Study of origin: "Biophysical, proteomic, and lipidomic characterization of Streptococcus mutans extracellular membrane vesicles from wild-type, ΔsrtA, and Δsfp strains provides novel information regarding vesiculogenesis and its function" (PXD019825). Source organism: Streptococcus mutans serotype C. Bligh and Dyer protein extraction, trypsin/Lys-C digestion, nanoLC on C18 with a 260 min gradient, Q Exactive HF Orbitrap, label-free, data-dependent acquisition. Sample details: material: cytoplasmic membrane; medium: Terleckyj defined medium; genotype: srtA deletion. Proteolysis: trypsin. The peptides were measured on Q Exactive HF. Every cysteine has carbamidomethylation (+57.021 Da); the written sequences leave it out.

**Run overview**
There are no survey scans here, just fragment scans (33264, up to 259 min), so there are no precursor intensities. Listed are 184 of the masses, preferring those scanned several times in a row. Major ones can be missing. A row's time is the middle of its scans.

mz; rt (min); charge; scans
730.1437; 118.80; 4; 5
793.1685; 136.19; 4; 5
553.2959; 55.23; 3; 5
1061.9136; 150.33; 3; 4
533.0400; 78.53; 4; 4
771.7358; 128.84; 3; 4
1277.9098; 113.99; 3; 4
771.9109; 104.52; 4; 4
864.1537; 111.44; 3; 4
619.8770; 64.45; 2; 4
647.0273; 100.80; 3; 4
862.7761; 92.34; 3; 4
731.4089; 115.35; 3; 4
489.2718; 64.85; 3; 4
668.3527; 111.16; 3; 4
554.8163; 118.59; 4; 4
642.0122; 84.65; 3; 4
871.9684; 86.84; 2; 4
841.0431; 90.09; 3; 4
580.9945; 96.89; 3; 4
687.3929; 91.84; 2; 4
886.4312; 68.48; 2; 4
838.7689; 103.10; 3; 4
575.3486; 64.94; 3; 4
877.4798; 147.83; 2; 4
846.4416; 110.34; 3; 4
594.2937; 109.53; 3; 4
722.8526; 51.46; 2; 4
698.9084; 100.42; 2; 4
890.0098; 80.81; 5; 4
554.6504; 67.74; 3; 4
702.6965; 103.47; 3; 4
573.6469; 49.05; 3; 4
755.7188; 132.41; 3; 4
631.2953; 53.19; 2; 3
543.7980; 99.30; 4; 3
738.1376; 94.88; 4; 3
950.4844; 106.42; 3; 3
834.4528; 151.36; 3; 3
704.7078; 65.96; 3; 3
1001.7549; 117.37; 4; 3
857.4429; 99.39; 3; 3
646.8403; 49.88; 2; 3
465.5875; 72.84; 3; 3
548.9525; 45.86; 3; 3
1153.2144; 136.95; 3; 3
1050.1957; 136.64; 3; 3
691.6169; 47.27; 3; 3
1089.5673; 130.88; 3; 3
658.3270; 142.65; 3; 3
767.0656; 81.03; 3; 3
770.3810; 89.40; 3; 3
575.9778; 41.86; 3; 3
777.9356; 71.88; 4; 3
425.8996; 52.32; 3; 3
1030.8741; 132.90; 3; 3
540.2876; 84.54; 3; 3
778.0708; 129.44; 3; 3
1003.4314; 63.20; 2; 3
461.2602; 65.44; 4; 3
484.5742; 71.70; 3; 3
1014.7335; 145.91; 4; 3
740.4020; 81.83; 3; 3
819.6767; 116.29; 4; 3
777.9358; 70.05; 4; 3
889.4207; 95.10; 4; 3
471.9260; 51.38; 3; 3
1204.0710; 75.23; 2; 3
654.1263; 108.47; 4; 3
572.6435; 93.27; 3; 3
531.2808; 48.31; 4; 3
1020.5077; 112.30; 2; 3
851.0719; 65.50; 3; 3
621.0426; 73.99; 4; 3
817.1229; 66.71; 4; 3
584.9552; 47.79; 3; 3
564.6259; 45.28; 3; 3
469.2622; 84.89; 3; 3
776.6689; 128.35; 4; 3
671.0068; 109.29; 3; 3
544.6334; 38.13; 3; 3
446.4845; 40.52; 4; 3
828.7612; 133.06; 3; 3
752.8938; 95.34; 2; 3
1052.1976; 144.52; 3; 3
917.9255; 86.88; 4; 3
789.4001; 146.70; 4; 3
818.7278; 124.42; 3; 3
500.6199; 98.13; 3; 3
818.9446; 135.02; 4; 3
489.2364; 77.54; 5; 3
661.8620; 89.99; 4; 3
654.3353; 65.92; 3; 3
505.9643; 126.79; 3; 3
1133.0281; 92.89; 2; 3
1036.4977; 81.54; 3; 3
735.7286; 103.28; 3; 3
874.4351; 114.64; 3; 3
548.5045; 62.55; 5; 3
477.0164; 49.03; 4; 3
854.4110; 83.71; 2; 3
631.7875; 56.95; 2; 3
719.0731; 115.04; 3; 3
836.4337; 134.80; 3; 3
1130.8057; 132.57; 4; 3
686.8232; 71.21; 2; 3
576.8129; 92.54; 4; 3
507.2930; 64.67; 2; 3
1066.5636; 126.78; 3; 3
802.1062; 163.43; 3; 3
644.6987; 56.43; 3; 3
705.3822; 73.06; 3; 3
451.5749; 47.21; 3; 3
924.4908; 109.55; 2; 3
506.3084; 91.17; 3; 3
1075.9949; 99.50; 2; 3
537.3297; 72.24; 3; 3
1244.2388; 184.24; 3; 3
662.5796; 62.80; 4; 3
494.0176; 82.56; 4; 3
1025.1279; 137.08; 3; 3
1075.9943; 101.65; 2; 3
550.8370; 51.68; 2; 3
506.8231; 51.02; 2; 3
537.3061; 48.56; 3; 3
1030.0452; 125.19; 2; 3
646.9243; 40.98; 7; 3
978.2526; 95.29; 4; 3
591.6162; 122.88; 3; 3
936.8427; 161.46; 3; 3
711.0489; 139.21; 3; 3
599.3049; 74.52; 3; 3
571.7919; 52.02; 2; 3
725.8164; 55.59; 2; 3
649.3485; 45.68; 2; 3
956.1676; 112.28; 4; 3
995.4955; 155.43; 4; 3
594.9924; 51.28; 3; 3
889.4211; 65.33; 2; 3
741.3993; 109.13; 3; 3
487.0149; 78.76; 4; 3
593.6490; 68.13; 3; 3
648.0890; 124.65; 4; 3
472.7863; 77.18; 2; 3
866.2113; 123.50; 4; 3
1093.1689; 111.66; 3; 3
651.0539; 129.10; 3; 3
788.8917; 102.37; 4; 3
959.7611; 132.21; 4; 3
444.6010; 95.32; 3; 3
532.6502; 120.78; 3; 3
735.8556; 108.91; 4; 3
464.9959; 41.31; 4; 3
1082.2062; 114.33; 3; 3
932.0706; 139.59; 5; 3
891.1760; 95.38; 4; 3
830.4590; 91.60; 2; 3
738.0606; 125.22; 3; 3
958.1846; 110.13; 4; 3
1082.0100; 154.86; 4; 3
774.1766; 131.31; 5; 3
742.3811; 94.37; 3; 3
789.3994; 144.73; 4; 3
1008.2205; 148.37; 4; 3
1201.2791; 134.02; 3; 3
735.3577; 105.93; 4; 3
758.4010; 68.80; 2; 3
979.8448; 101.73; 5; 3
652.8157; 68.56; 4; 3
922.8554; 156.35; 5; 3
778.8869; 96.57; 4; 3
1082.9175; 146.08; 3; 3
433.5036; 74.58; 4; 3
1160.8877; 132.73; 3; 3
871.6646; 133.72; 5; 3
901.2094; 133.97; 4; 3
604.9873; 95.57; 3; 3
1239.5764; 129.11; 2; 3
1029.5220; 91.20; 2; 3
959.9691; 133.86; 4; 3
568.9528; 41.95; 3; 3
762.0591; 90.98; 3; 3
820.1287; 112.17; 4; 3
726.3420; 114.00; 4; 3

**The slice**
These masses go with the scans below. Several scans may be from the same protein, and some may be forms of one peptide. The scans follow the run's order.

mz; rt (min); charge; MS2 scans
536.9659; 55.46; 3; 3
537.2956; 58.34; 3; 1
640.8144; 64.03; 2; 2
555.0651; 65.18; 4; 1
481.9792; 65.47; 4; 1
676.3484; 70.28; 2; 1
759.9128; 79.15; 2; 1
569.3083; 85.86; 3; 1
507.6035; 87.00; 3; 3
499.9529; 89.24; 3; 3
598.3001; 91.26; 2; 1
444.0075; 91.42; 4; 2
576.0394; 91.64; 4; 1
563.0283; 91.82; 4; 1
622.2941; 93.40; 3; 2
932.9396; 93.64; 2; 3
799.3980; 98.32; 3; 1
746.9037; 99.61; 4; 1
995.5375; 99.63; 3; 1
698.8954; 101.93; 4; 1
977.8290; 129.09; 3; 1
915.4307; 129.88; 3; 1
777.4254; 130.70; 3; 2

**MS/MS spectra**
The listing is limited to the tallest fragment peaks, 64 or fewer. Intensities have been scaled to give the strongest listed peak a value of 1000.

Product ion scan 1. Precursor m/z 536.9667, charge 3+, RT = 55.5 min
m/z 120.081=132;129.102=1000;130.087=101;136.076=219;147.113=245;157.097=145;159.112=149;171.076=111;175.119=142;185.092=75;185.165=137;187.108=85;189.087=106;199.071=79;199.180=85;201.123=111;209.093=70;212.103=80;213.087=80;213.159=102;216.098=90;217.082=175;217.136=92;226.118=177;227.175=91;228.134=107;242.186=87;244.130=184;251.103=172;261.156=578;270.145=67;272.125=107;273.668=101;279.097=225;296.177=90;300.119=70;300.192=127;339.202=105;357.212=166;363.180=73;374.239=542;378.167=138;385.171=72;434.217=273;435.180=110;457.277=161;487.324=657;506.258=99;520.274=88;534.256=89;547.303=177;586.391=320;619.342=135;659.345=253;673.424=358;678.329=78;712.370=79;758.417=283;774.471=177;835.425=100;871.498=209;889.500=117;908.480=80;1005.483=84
Peak assignments: 129.102 [y1-H2O], 487.324 [y4], 261.156 [y2], 374.239 [y3], 673.424 [y6], 586.391 [y5], 147.113 [y1], 279.097 [int DY], 136.076 [imm(Y)], 244.130 [y2-NH3], 774.471 [y7], 217.082 [int TD], 251.103 [int DY-CO], 357.212 [b3], 159.112 [int SV-CO], 378.167 [int DYV], 185.165 [int VI-CO], 619.342 [b5], 300.192 [int SVI], 889.500 [y8], 171.076 [int TS-H2O], 201.123 [int VT], 228.134 [int LN], 189.087 [int TS], 339.202 [b3-H2O], 213.159 [int VI], 130.087 [y1-NH3], 835.425 [b7], 506.258 [int KDYV], 227.175 [int IL], 520.274 [b4], 242.186 [b2], 187.108 [int SV], 199.180 [int IL-CO], 1005.483 [b9-H2O], 199.071 [int TD-H2O]
Candidates, best first:
- IKDYVTDTSVILNK (confidence 99%)
From: Adenylosuccinate synthetase (purA, Q8DW14)

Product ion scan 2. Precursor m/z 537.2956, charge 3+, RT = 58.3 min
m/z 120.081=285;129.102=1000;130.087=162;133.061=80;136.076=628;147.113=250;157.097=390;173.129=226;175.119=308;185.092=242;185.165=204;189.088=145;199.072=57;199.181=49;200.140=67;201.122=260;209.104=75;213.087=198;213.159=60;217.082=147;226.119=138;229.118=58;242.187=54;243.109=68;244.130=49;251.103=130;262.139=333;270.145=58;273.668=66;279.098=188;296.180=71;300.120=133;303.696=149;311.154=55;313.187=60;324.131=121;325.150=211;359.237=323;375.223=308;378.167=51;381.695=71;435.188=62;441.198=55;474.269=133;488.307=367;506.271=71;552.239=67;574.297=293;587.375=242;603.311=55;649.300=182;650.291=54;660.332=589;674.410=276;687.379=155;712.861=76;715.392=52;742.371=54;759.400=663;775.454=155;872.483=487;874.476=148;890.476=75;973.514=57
Against scan 1, this peptide measures about 0.99 Da heavier. Shared peaks include that scan's b2 and y1. Shifted by that mass: that scan's y2 to 262.139, y3 to 375.223, y4 to 488.307, y5 to 587.375, y6 to 674.410.
Peak assignments: 129.102 [y1-H2O], 136.076 [imm(Y)], 872.483 [y8-H2O], 488.307 [y4], 262.139 [y2], 375.223 [y3], 674.410 [y6], 147.113 [y1], 587.375 [y5], 130.087 [y1-NH3], 775.454 [y7], 890.476 [y8], 973.514 [y9-H2O], 242.187 [b2], 378.167 [int DYV], 244.130 [y2-H2O]
Candidates, best first:
- IKDYVTDTSVILN(+0.98)K (confidence 99%)
From: Adenylosuccinate synthetase (purA, Q8DW14)

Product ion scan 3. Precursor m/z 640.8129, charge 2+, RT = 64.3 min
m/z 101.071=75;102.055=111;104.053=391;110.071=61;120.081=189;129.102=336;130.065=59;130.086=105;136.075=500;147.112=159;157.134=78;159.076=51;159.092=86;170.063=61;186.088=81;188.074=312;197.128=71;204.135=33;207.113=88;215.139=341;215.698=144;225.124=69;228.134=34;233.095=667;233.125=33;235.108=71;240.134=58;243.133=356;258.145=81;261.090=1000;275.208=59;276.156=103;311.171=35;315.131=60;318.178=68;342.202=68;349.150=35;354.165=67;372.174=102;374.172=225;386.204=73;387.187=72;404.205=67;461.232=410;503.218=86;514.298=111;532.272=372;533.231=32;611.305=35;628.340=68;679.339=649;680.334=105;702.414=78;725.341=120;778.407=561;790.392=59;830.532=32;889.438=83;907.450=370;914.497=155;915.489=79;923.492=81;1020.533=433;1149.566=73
Peak assignments: 261.090 [b2], 233.095 [a2], 679.339 [y6], 778.407 [y7], 1020.533 [y9], 461.232 [y4], 104.053 [imm(M)], 532.272 [y5], 907.450 [y8], 243.133 [int EL], 215.139 [int EL-CO], 129.102 [y1-H2O], 374.172 [b3], 120.081 [imm(F)], 147.112 [y1], 102.055 [imm(E)], 130.086 [y1-NH3], 276.156 [y2], 372.174 [int ELE], 503.218 [b4], 889.438 [y8-H2O], 258.145 [y2-H2O], 186.088 [int GQ], 101.071 [imm(Q)], 386.204 [y3-H2O], 1149.566 [y10], 387.187 [y3-NH3], 225.124 [int EL-H2O], 318.178 [int VFA], 342.202 [int LEV], 354.165 [int ELE-H2O], 315.131 [int GQE]
Candidates, best first:
- MELEVFAGQEK (confidence 99%)
From: Probable DNA-directed RNA polymerase subunit delta (rpoE, Q8DWG2)

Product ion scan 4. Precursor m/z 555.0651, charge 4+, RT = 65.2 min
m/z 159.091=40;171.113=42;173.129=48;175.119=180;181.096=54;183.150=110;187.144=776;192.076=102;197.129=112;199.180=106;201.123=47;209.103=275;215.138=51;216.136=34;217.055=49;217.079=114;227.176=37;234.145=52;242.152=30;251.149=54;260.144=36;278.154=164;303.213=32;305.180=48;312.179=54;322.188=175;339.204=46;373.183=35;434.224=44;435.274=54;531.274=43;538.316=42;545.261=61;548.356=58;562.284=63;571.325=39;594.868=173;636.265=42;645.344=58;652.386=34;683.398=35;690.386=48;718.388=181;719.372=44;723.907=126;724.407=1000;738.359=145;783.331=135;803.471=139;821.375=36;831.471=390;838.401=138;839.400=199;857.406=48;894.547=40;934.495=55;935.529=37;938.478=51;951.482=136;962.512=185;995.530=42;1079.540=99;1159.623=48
Peak assignments: 209.103 [b2], 322.188 [b3], 562.284 [y5], 545.261 [y5-NH3], 548.356 [b5], 435.274 [b4], 234.145 [y2], 1159.623 [y10], 305.180 [y3], 434.224 [y4], 216.136 [y2-H2O]
Candidates, best first:
- AHIILPYHIKLDQLQEASK (confidence 90%)
From: Adenylosuccinate synthetase (purA, Q8DW14)

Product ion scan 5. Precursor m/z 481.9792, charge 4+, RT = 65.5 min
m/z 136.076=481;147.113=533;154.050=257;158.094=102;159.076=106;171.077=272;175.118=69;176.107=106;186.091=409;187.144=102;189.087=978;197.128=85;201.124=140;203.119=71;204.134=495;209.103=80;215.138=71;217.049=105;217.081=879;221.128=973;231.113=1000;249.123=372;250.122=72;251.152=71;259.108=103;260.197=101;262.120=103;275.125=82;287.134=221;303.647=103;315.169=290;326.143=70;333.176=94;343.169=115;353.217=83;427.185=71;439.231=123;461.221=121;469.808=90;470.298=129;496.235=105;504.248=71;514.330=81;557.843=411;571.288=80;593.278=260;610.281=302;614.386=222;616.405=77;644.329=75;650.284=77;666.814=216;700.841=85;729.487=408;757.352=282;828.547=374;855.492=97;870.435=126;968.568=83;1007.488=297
Peak assignments: 147.113 [y1], 204.134 [y2], 136.076 [imm(Y)], 249.123 [a2], 610.281 [y5], 1007.488 [y8], 315.169 [y3-H2O], 757.352 [y6], 870.435 [y7], 496.235 [y4], 259.108 [b2-H2O], 333.176 [y3], 700.841 [y12^2], 504.248 [y8^2]
Candidates, best first:
- EFTFNAAHHLFNYEGK (confidence 99%)
From: 6-carboxy-5,6,7,8-tetrahydropterin synthase (SMU_917c, Q8DUK8)

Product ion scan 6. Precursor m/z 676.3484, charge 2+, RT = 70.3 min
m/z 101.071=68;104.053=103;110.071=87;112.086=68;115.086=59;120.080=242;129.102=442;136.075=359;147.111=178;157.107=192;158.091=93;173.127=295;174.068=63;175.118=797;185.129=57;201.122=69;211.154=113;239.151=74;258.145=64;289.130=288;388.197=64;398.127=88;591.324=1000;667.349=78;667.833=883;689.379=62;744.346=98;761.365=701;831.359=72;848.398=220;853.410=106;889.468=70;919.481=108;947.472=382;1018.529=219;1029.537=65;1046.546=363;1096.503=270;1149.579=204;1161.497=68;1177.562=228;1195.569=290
Peak assignments: 591.324 [y5], 667.833 [p-NH3^2], 175.118 [y1], 761.365 [b6], 947.472 [b8], 1046.546 [b9], 1195.569 [y10], 289.130 [y2-NH3], 1096.503 [y9], 120.080 [imm(F)], 1177.562 [b10], 848.398 [b7], 1149.579 [a10], 157.107 [y1-H2O], 853.410 [y7], 104.053 [imm(M)], 744.346 [b6-NH3], 158.091 [y1-NH3], 667.349 [p-H2O^2], 239.151 [b2-NH3], 831.359 [b7-NH3], 112.086 [imm(R-NH3)], 388.197 [y3-NH3]
Candidates, best first:
- RVGWFDSVVMR (confidence 99%)
From: Adenylosuccinate synthetase (purA, Q8DW14)

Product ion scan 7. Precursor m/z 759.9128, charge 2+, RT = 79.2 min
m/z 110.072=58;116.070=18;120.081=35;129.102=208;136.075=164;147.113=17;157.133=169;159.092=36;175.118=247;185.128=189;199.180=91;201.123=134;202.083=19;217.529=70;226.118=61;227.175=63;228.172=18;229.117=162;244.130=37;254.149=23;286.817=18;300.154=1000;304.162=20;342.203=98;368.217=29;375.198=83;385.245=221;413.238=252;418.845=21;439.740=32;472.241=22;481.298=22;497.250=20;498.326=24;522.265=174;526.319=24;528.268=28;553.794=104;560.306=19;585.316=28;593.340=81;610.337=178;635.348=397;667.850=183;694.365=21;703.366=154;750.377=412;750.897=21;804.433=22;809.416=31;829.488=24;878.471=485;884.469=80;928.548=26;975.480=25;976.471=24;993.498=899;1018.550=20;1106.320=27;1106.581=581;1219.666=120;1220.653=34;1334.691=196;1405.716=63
Peak assignments: 300.154 [b3], 993.498 [y8], 1106.581 [y9], 878.471 [y7], 750.377 [y6], 635.348 [y5], 413.238 [b4], 175.118 [y1], 385.245 [a4], 1334.691 [y11], 185.128 [b2], 667.850 [y11^2], 610.337 [y10^2], 522.265 [y4], 157.133 [a2], 229.117 [int DL], 703.366 [y12^2], 201.123 [int DL-CO], 1219.666 [y10], 553.794 [y9^2], 342.203 [int DLL], 199.180 [int LL-CO], 375.198 [y3], 884.469 [b8], 227.175 [int LL], 244.130 [int DK], 120.081 [imm(F)], 439.740 [y7^2], 975.480 [y8-H2O], 498.326 [a5], 976.471 [y8-NH3], 526.319 [b5], 472.241 [int LDKD], 750.897 [p-H2O^2], 694.365 [y12-H2O^2], 304.162 [y2], 497.250 [y8^2]
Candidates, best first:
- IADLLDKDIFAER (confidence 99%)
From: Adenylosuccinate synthetase (purA, Q8DW14)

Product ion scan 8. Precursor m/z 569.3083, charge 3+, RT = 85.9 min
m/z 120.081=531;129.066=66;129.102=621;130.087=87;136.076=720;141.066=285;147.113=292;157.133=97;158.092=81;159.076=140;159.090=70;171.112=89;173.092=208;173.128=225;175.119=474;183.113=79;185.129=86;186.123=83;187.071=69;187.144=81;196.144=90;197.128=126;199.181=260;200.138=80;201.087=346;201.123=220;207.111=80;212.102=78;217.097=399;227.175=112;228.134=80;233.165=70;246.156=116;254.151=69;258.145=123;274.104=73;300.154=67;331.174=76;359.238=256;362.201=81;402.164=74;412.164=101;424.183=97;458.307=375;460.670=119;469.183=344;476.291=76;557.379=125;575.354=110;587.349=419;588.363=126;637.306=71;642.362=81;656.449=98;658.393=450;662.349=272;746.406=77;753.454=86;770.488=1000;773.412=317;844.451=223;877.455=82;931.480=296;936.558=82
Peak assignments: 120.081 [imm(F)], 175.119 [y1], 658.393 [y6], 587.349 [y5], 458.307 [y4], 773.412 [y7], 931.480 [y9], 662.349 [b6], 359.238 [y3], 844.451 [y8], 258.145 [b5^2], 246.156 [y2], 186.123 [b2], 158.092 [y1-NH3], 274.104 [int SAD], 300.154 [int AEV]
Candidates, best first:
- GKITDFLSADAEVIAR (confidence 99%)
From: Adenylosuccinate synthetase (purA, Q8DW14)

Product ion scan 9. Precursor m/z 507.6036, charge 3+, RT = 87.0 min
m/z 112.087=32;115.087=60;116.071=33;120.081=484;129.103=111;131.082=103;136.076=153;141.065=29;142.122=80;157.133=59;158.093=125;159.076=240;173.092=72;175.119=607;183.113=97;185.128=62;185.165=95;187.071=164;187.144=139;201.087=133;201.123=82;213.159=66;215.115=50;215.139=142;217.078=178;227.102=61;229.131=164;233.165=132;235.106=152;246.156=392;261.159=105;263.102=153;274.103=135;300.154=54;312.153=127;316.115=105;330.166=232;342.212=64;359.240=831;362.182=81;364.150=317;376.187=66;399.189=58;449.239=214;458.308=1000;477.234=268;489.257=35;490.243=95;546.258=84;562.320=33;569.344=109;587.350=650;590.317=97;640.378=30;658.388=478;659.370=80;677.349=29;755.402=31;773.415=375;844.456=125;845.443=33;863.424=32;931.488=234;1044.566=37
Compared with scan 8, the neutral mass is about 185.11 Da lighter. Recurring here: scan 8's y2, y3, y4, y5, y6, y7, y8 and y9. Moved by the same mass: scan 8's b6 to 477.234 (b4 here).
Peak assignments: 458.308 [y4], 359.240 [y3], 587.350 [y5], 175.119 [y1], 120.081 [imm(F)], 658.388 [y6], 246.156 [y2], 773.415 [y7], 364.150 [int TDF], 477.234 [b4], 159.076 [int SA], 931.488 [y9], 330.166 [b3], 449.239 [a4], 229.131 [y2-NH3], 187.071 [int AD], 263.102 [int DF], 235.106 [int DF-CO], 215.139 [b2], 187.144 [a2], 274.103 [int SAD], 201.087 [int AE], 233.165 [int FL-CO], 312.153 [b3-H2O], 158.093 [y1-NH3], 844.456 [y8], 569.344 [y5-H2O], 316.115 [int DAE], 261.159 [int FL], 131.082 [int SA-CO], 183.113 [int LS-H2O], 590.317 [b5], 185.165 [int VI-CO], 201.123 [int LS], 173.092 [int AE-CO], 213.159 [int VI], 376.187 [int DFL], 342.212 [y3-NH3], 185.128 [int IA], 157.133 [int IA-CO], 300.154 [int AEV], 1044.566 [y10], 562.320 [a5], 112.087 [imm(R-NH3)], 755.402 [y7-H2O], 640.378 [y6-H2O], 141.065 [int SA-H2O], 677.349 [b6]
Candidates, best first:
- ITDFLSADAEVIAR (confidence 99%)
From: Adenylosuccinate synthetase (purA, Q8DW14)

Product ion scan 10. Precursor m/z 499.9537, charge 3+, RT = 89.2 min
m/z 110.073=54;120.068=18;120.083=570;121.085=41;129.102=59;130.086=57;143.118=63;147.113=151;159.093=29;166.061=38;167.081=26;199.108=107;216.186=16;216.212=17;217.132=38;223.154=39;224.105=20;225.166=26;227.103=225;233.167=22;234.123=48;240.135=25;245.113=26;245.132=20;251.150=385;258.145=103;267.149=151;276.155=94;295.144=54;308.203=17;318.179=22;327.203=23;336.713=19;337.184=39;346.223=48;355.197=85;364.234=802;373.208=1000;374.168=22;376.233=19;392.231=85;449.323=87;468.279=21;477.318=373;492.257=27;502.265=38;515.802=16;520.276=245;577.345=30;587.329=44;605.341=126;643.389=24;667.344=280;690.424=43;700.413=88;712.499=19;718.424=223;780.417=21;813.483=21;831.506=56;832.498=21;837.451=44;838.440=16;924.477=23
Peak assignments: 373.208 [y3], 364.234 [b3], 120.083 [imm(F)], 251.150 [b2], 477.318 [b4], 667.344 [y5], 520.276 [y4], 227.103 [int PE], 718.424 [b7], 147.113 [y1], 267.149 [int FF-CO], 199.108 [int PE-CO], 258.145 [y2-H2O], 276.155 [y2], 700.413 [b7-H2O], 449.323 [a4], 355.197 [y3-H2O], 129.102 [y1-H2O], 130.086 [y1-NH3], 831.506 [b8], 295.144 [int FF], 110.073 [imm(H)], 346.223 [b3-H2O], 837.451 [y7], 690.424 [a7], 121.085 [imm(F)+i], 223.154 [a2], 502.265 [y4-H2O], 643.389 [b6-H2O], 924.477 [y8], 374.168 [int FPE], 318.179 [int GIF]
Candidates, best first:
- LHLIPSGIFFPEK (confidence 99%)
From: Adenylosuccinate synthetase (purA, Q8DW14)

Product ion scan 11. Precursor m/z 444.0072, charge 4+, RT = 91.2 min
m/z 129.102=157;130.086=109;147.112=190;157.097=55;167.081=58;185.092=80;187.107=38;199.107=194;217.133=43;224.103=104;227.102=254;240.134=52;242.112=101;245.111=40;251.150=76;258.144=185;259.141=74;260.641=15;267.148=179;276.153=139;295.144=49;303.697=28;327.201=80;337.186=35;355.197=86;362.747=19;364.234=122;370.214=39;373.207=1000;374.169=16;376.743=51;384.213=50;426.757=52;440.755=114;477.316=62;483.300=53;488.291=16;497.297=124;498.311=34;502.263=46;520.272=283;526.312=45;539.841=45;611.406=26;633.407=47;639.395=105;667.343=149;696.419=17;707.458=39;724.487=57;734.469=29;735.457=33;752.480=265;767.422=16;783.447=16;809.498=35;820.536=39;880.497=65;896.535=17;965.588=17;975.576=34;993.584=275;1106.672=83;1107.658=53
Compared with scan 10, the neutral mass is about 275.16 Da heavier. Shared peaks include scan 10's y1, y2, y3, y4 and y5. Shifted by that mass: that scan's b2 to 526.312 (b4 here), b3 to 639.395 (b5 here), b4 to 752.480 (b6 here), b7 to 993.584 (b9 here), b8 to 1106.672 (b10 here).
Peak assignments: 373.207 [y3], 520.272 [y4], 993.584 [b9], 752.480 [b6], 227.102 [int PE], 199.107 [int PE-CO], 147.112 [y1], 258.144 [y2-H2O], 267.148 [int FF-CO], 129.102 [y1-H2O], 667.343 [y5], 276.153 [y2], 497.297 [b9^2], 364.234 [int LHL], 130.086 [y1-NH3], 639.395 [b5], 224.103 [int PSG-H2O], 242.112 [int PSG], 355.197 [y3-H2O], 1106.672 [b10], 185.092 [int PS], 251.150 [int LH], 259.141 [b2-NH3], 477.316 [int LHLI], 167.081 [int PS-H2O], 724.487 [a6], 157.097 [int PS-CO], 376.743 [b6^2], 295.144 [int FF], 502.263 [y4-H2O], 526.312 [b4], 187.107 [y3^2], 975.576 [b9-H2O], 735.457 [b6-NH3], 734.469 [b6-H2O], 611.406 [a5], 965.588 [a9], 374.169 [int FPE], 488.291 [b9-H2O^2], 260.641 [y4^2]
Candidates, best first:
- FKLHLIPSGIFFPEK (confidence 99%)
From: Adenylosuccinate synthetase (purA, Q8DW14)

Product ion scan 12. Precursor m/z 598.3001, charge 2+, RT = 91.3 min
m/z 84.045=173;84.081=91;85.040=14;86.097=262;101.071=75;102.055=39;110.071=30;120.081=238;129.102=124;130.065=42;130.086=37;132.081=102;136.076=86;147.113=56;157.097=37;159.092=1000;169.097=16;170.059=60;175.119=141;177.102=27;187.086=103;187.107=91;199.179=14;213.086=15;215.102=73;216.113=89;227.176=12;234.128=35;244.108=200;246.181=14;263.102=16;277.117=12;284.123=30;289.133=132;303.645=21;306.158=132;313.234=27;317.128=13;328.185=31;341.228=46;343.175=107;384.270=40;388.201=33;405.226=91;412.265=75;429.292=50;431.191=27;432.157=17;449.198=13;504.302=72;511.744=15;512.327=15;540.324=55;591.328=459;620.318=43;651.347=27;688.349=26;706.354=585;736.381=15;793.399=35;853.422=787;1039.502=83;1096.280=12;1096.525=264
Compared with scan 6, the neutral mass is about 156.10 Da lighter. Shared peaks include that scan's y1, y5, y7 and y9.
Peak assignments: 159.092 [imm(W)], 853.422 [y7], 706.354 [y6], 591.328 [y5], 1096.525 [y9], 120.081 [imm(F)], 244.108 [int GW], 175.119 [y1], 289.133 [y2-NH3], 306.158 [y2], 129.102 [a2], 343.175 [b3], 405.226 [y3], 187.107 [int SV], 216.113 [int GW-CO], 1039.502 [y8], 157.097 [b2], 388.201 [y3-NH3], 688.349 [y6-H2O], 263.102 [int FD], 169.097 [int SV-H2O], 511.744 [y8-NH3^2]
Candidates, best first:
- VGWFDSVVMR (confidence 99%)
From: Adenylosuccinate synthetase (purA, Q8DW14)

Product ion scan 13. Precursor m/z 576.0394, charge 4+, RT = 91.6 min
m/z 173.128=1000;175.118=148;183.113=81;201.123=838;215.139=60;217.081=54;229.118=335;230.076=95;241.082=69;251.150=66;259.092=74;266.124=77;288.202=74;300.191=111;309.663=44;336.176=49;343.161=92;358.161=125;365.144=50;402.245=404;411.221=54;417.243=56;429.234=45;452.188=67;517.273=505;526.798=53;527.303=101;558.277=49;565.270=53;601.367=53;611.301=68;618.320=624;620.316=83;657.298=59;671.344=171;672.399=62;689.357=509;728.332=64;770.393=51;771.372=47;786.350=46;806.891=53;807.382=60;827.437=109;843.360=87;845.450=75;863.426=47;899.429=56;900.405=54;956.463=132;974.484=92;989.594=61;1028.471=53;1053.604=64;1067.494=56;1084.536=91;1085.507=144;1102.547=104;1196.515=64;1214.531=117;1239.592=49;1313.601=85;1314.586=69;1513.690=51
Peak assignments: 173.128 [a2], 201.123 [b2], 618.320 [y5], 689.357 [y6], 517.273 [y4], 402.245 [y3], 229.118 [int VE], 671.344 [y6-H2O], 175.118 [y1], 358.161 [int VEE], 300.191 [b3], 827.437 [y8-H2O], 1102.547 [y10], 230.076 [int DN], 343.161 [int DNL], 974.484 [y9], 1084.536 [y10-H2O], 183.113 [b2-H2O], 266.124 [int HQ], 845.450 [y8], 288.202 [y2], 259.092 [int EE], 241.082 [int EE-H2O], 611.301 [y11-H2O^2], 452.188 [int HQEG], 251.150 [int LH], 807.382 [y14-NH3^2], 411.221 [b4-H2O], 217.081 [int TD], 806.891 [b14^2], 558.277 [b5], 336.176 [y6-H2O^2], 863.426 [y15-H2O^2], 429.234 [b4], 309.663 [y5^2]
Candidates, best first:
- SLVEELDYLHQEGVATDNLR (confidence 99%)
From: Adenylosuccinate synthetase (purA, Q8DW14)

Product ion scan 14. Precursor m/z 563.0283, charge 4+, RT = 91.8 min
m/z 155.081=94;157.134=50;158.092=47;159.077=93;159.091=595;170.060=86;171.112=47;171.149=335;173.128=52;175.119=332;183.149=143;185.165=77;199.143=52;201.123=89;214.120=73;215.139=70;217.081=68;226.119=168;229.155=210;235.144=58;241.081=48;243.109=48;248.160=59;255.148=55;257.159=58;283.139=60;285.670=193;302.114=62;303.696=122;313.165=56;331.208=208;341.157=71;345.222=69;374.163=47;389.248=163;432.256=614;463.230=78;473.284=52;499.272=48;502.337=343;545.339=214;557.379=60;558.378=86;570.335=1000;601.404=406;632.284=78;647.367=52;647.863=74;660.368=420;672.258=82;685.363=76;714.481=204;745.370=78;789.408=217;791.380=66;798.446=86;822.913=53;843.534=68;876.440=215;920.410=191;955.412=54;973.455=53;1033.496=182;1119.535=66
Peak assignments: 432.256 [y4], 159.091 [imm(W)], 660.368 [y6], 175.119 [y1], 789.408 [y7], 876.440 [y8], 545.339 [y5], 331.208 [y3], 920.410 [b7], 1033.496 [b8], 672.258 [int PGWSED], 745.370 [int PIYEEL], 1119.535 [y10], 791.380 [b6], 257.159 [y2-NH3], 499.272 [b4], 158.092 [y1-NH3]
Candidates, best first:
- CKPIYEELPGWSEDITGVR (confidence 99%)
From: Adenylosuccinate synthetase (purA, Q8DW14)

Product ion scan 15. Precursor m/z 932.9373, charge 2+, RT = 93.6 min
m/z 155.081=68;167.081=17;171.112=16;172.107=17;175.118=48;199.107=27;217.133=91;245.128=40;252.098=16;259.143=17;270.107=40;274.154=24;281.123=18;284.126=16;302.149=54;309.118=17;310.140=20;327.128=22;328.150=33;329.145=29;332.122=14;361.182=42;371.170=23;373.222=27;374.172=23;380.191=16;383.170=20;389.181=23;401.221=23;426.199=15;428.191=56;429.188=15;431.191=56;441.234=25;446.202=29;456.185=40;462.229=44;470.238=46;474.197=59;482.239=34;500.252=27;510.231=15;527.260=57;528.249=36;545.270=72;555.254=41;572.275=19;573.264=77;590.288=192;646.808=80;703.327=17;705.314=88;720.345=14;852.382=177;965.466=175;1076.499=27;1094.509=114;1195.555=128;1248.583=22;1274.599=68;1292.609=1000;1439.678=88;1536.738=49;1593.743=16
Peak assignments: 1292.609 [y11], 590.288 [y5], 852.382 [y7], 965.466 [y8], 1195.555 [y10], 1094.509 [y9], 217.133 [int PF-CO], 1439.678 [y12], 705.314 [y6], 646.808 [y11^2], 573.264 [b6], 545.270 [a6], 155.081 [int GP], 1274.599 [y11-H2O], 302.149 [int GPF], 1536.738 [y13], 175.118 [y1], 462.229 [y4], 361.182 [y3], 555.254 [b6-H2O], 270.107 [int DGP], 245.128 [int PF], 328.150 [int PTE], 329.145 [b4], 1076.499 [y9-H2O], 199.107 [int PT], 441.234 [int PTEL], 327.128 [int GDGP], 310.140 [int PTE-H2O], 572.275 [y5-H2O], 703.327 [int PTELFD], 171.112 [int PT-CO], 1593.743 [y14], 426.199 [b5], 720.345 [y12^2]
Candidates, best first:
- VGDGPFPTELFDQTGER (confidence 99%)
From: Adenylosuccinate synthetase (purA, Q8DW14)

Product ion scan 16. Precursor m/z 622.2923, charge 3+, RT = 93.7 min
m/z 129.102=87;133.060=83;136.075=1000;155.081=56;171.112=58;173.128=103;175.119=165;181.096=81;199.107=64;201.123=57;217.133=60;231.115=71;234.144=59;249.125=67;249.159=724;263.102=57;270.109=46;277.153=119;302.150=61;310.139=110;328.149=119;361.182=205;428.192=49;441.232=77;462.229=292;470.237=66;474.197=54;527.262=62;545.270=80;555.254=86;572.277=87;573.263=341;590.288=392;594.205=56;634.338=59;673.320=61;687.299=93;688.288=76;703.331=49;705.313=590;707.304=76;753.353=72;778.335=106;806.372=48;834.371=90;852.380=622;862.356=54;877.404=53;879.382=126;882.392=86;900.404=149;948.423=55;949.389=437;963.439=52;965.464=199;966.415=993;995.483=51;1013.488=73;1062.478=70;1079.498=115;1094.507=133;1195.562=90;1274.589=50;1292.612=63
Same neutral mass as scan 15, at another charge and at about the same time. Shared peaks include that scan's y4, y5, y6, y7, y8, y9, y10 and y11.
Peak assignments: 852.380 [y7], 705.313 [y6], 590.288 [y5], 573.263 [b6], 462.229 [y4], 361.182 [y3], 965.464 [y8], 175.119 [y1], 900.404 [b9], 1094.507 [y9], 328.149 [int PTE], 310.139 [int PTE-H2O], 687.299 [y6-H2O], 1195.562 [y10], 834.371 [y7-H2O], 572.277 [y5-H2O], 129.102 [a2], 882.392 [b9-H2O], 555.254 [b6-H2O], 181.096 [y3^2], 545.270 [a6], 441.232 [int PTEL], 688.288 [y6-NH3], 1013.488 [b10], 753.353 [b8-H2O], 199.107 [int PT], 1292.612 [y11], 302.150 [int GPF], 171.112 [int PT-CO], 263.102 [int FD], 155.081 [int GP], 995.483 [b10-H2O], 1274.589 [y11-H2O], 703.331 [int PTELFD], 270.109 [int DGP]
Candidates, best first:
- VGDGPFPTELFDQTGER (confidence 99%)
From: Adenylosuccinate synthetase (purA, Q8DW14)

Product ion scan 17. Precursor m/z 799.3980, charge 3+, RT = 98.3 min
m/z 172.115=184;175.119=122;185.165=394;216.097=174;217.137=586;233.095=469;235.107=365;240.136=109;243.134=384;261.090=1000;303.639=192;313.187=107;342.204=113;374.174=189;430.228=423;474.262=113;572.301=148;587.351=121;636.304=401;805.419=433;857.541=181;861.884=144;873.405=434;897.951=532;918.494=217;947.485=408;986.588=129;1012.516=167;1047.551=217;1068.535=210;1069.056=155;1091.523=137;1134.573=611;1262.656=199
Against scan 3, this peptide measures about 1115.56 Da heavier. The peaks in common include that scan's b2 and b3. Shifted by that mass: scan 3's y1 to 1262.656 (y11 here).
Peak assignments: 261.090 [b2], 1134.573 [y10], 897.951 [y16^2], 233.095 [a2], 805.419 [y7], 947.485 [y17^2], 243.134 [int EL], 918.494 [y8], 1047.551 [y9], 1068.535 [y19^2], 1262.656 [y11], 374.174 [b3], 175.119 [y1], 587.351 [y5], 474.262 [y4]
Candidates, best first:
- MELEVFAGQEKSELSMIEVAR (confidence 99%)
From: Probable DNA-directed RNA polymerase subunit delta (rpoE, Q8DWG2)

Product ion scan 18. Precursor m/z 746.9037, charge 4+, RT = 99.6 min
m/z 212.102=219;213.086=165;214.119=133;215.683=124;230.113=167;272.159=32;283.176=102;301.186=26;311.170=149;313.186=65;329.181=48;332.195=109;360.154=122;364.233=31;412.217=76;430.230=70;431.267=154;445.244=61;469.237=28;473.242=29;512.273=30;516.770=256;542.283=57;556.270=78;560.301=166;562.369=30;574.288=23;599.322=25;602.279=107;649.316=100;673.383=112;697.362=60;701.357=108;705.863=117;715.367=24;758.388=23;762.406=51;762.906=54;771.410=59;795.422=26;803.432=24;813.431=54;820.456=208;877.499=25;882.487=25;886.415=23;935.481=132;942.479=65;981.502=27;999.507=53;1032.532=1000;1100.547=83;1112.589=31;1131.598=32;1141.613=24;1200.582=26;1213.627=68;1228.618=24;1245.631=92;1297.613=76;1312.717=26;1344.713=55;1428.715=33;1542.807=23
Peak assignments: 1032.532 [y9], 516.770 [y9^2], 212.102 [b3-H2O], 820.456 [y7], 230.113 [b3], 560.301 [y5], 213.086 [int PD], 431.267 [y4], 311.170 [b4-H2O], 214.119 [int VN], 935.481 [y8], 360.154 [int PDF], 705.863 [b16-H2O^2], 673.383 [y6], 332.195 [y3], 602.279 [int PDFIE], 283.176 [int GKP], 1245.631 [y11], 556.270 [b7-H2O], 412.217 [b5-H2O], 430.230 [b5], 313.186 [int VVN], 771.410 [b17^2], 542.283 [y5-H2O], 1344.713 [y12], 762.906 [b17-NH3^2], 762.406 [b17-H2O^2], 329.181 [b4], 1428.715 [b16], 272.159 [int ATV], 1131.598 [y10], 512.273 [int PATLE], 469.237 [b6-H2O], 301.186 [a4], 1228.618 [y11-NH3], 1141.613 [b13], 803.432 [y7-NH3], 574.288 [b7]
Candidates, best first:
- GATVTGSGKPATLETGLVVNVPDFIEVGQK (confidence 99%)
From: Elongation factor P (efp, Q8DSE7)

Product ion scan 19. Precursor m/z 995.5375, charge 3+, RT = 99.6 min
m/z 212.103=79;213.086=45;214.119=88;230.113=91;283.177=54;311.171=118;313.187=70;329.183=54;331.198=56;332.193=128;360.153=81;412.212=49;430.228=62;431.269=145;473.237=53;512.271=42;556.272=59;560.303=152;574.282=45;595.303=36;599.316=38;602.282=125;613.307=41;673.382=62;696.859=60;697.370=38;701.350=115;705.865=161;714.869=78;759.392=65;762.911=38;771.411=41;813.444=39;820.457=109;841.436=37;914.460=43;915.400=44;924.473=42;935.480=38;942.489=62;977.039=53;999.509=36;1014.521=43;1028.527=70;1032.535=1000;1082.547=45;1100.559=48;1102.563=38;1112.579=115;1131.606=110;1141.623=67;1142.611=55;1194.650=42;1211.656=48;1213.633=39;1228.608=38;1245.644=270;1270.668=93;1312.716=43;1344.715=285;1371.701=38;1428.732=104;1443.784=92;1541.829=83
The same neutral mass as scan 18, in a different charge state and at about the same time. Recurring here: scan 18's y5, y6, y7, y8, y9, y10, y11 and y12.
Peak assignments: 1032.535 [y9], 1344.715 [y12], 1245.644 [y11], 705.865 [b16-H2O^2], 560.303 [y5], 332.193 [y3], 602.282 [int PDFIE], 311.171 [b4-H2O], 701.350 [int PDFIEV], 1131.606 [y10], 820.457 [y7], 1428.732 [b16], 1270.668 [b14], 1443.784 [y13], 230.113 [b3], 214.119 [int VN], 1541.829 [b17], 360.153 [int PDF], 212.103 [b3-H2O], 714.869 [b16^2], 1028.527 [b12], 313.187 [int VVN], 1141.623 [b13], 759.392 [b9], 430.228 [b5], 673.382 [y6], 556.272 [b7-H2O], 283.177 [int GKP], 329.183 [b4], 473.237 [int PDFI], 977.039 [b21^2], 412.212 [b5-H2O], 574.282 [b7], 213.086 [int PD], 1014.521 [y9-H2O], 512.271 [int PATLE], 771.411 [b17^2], 935.480 [y8], 1228.608 [y11-NH3], 1371.701 [b15]
Candidates, best first:
- GATVTGSGKPATLETGLVVNVPDFIEVGQK (confidence 99%)
From: Elongation factor P (efp, Q8DSE7)

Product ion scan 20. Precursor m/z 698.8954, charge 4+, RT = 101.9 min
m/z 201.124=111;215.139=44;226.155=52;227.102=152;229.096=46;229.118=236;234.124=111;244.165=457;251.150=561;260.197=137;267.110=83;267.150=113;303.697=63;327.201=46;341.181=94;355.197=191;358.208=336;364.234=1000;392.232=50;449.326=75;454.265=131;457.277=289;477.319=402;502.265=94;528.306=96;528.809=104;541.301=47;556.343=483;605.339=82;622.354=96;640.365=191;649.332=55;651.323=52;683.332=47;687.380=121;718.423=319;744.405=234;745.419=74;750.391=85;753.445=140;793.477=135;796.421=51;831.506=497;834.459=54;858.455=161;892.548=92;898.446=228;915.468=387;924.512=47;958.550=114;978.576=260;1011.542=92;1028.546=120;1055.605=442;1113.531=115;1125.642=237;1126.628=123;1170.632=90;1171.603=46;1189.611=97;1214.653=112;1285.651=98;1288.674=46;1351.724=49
Against scan 10, this peptide measures about 1294.71 Da heavier. Recurring here: scan 10's b2, b3, b4, b7 and b8.
Peak assignments: 364.234 [b3], 251.150 [b2], 831.506 [b8], 556.343 [y5], 244.165 [y2], 477.319 [b4], 915.468 [y9], 358.208 [y3], 718.423 [b7], 457.277 [y4], 978.576 [b9], 1125.642 [b10], 744.405 [y7], 898.446 [y9-NH3], 355.197 [int PEK], 640.365 [int PEKVSV], 858.455 [y8], 227.102 [int PE], 454.265 [int PEKV], 687.380 [y6], 1028.546 [y10], 1214.653 [y12], 341.181 [y3-NH3], 502.265 [int FPEK], 649.332 [int PSGIFF], 834.459 [y16^2], 226.155 [y2-H2O]
Candidates, best first:
- LHLIPSGIFFPEKVSVIGNGMVVNPK (confidence 99%)
From: Adenylosuccinate synthetase (purA, Q8DW14)

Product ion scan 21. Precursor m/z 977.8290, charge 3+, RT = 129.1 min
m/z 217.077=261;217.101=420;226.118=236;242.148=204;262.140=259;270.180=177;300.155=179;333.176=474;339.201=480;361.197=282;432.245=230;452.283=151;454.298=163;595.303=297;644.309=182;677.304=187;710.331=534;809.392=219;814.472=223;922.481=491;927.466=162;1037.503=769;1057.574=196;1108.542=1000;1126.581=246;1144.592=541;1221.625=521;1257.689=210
Peak assignments: no assignments
Candidates, best first: no peptide assigned

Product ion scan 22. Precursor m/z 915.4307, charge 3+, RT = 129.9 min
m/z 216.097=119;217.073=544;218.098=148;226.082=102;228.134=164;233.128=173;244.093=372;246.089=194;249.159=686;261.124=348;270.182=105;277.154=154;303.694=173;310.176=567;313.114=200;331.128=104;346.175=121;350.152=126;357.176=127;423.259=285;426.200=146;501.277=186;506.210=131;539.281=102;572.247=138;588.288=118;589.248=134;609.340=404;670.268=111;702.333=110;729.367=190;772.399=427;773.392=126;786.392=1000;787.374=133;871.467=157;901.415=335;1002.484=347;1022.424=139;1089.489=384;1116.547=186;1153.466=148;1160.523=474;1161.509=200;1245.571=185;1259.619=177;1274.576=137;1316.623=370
Peak assignments: 249.159 [a2], 310.176 [y2], 772.399 [y5], 609.340 [y4], 1316.623 [y10], 423.259 [y3], 1116.547 [y8], 871.467 [y6], 277.154 [b2], 357.176 [int LNE]
Candidates, best first:
- YLNESLPYMNTTAENMVYWIYK selected as M+1 (confidence 85%)
- YLNESLPYMN(+0.98)TTAENMVYWIYK (confidence 5%)
From: 6-carboxy-5,6,7,8-tetrahydropterin synthase (SMU_917c, Q8DUK8)

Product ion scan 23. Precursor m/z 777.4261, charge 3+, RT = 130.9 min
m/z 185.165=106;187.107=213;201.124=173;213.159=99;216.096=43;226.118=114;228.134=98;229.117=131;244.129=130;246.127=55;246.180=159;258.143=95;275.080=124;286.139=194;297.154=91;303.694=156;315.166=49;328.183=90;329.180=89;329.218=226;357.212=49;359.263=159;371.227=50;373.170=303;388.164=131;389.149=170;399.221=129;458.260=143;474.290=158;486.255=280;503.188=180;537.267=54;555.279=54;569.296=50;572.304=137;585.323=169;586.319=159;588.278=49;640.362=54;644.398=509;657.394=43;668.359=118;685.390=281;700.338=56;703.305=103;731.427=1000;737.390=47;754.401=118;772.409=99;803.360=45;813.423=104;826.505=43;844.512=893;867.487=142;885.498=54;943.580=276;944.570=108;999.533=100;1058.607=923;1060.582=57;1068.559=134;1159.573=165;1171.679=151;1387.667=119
Peak assignments: 731.427 [y7], 1058.607 [y10], 844.512 [y8], 644.398 [y6], 373.170 [int SGLD], 685.390 [b7], 943.580 [y9], 329.218 [a4], 187.107 [b2], 286.139 [int GLD], 503.188 [int NCID], 201.124 [int LS], 389.149 [int CID], 1159.573 [b11], 359.263 [y3], 246.180 [y2], 474.290 [y4], 1171.679 [y11], 458.260 [b5], 867.487 [b9-H2O], 572.304 [b6], 229.117 [int ID], 388.164 [int LNC], 244.129 [b3], 399.221 [int GLDI], 275.080 [int NC], 668.359 [b7-NH3], 754.401 [b8-H2O], 226.118 [b3-H2O], 185.165 [int VL-CO], 213.159 [int VL], 772.409 [b8], 228.134 [int NL], 258.143 [int SGI], 297.154 [int NLS-H2O], 328.183 [int IDV], 329.180 [int ITN], 885.498 [b9], 555.279 [b6-NH3], 371.227 [int LSGL], 357.212 [b4], 315.166 [int NLS], 216.096 [int TN], 657.394 [a7], 826.505 [y8-H2O]
Candidates, best first:
- VSGITNLSLNCIDVLSGLDIVK (confidence 99%)
From: Adenylosuccinate synthetase (purA, Q8DW14)

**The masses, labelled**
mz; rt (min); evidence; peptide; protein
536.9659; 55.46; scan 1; IKDYVTDTSVILNK; purA
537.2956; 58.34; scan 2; IKDYVTDTSVILN(+0.98)K; purA
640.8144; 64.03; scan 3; MELEVFAGQEK; rpoE
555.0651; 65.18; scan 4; AHIILPYHIKLDQLQEASK; purA
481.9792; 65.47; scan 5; EFTFNAAHHLFNYEGK; 6-carboxy-5,6,7,8-tetrahydropterin synthase (Q8DUK8)
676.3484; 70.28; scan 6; RVGWFDSVVMR; purA
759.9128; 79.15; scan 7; IADLLDKDIFAER; purA
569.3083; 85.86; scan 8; GKITDFLSADAEVIAR; purA
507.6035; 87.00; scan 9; ITDFLSADAEVIAR; purA
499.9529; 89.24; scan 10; LHLIPSGIFFPEK; purA
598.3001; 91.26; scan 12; VGWFDSVVMR; purA
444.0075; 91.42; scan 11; FKLHLIPSGIFFPEK; purA
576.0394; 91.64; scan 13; SLVEELDYLHQEGVATDNLR; purA
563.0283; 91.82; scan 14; CKPIYEELPGWSEDITGVR; purA
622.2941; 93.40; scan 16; VGDGPFPTELFDQTGER; purA
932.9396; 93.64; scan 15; VGDGPFPTELFDQTGER; purA
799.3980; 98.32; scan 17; MELEVFAGQEKSELSMIEVAR; rpoE
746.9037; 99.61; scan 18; GATVTGSGKPATLETGLVVNVPDFIEVGQK; efp
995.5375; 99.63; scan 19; GATVTGSGKPATLETGLVVNVPDFIEVGQK; efp
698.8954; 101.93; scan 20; LHLIPSGIFFPEKVSVIGNGMVVNPK; purA
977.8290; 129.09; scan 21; unknown; -
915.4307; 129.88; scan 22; YLNESLPYMNTTAENMVYWIYK selected as M+1; 6-carboxy-5,6,7,8-tetrahydropterin synthase (Q8DUK8)
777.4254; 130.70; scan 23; VSGITNLSLNCIDVLSGLDIVK; purA

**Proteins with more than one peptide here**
- Scans 1, 2, 4, 6, 7, 8, 9, 10, 11, 12, 13, 14, 15, 16, 20 and 23: 14 peptides of Adenylosuccinate synthetase (purA, Q8DW14). These scans cover residues 17-32, 50-97, 102-120, 147-159, 196-209, 272-288, 305-315, 320-341 and 366-384 of its 429 residues.
- Scans 3 and 17: 2 peptides of Probable DNA-directed RNA polymerase subunit delta (rpoE, Q8DWG2). These scans cover residues 1-21 of its 194 residues.
- Scans 5 and 22: 2 peptides of 6-carboxy-5,6,7,8-tetrahydropterin synthase (SMU_917c, Q8DUK8). These scans cover residues 28-43 and 90-111 of its 148 residues.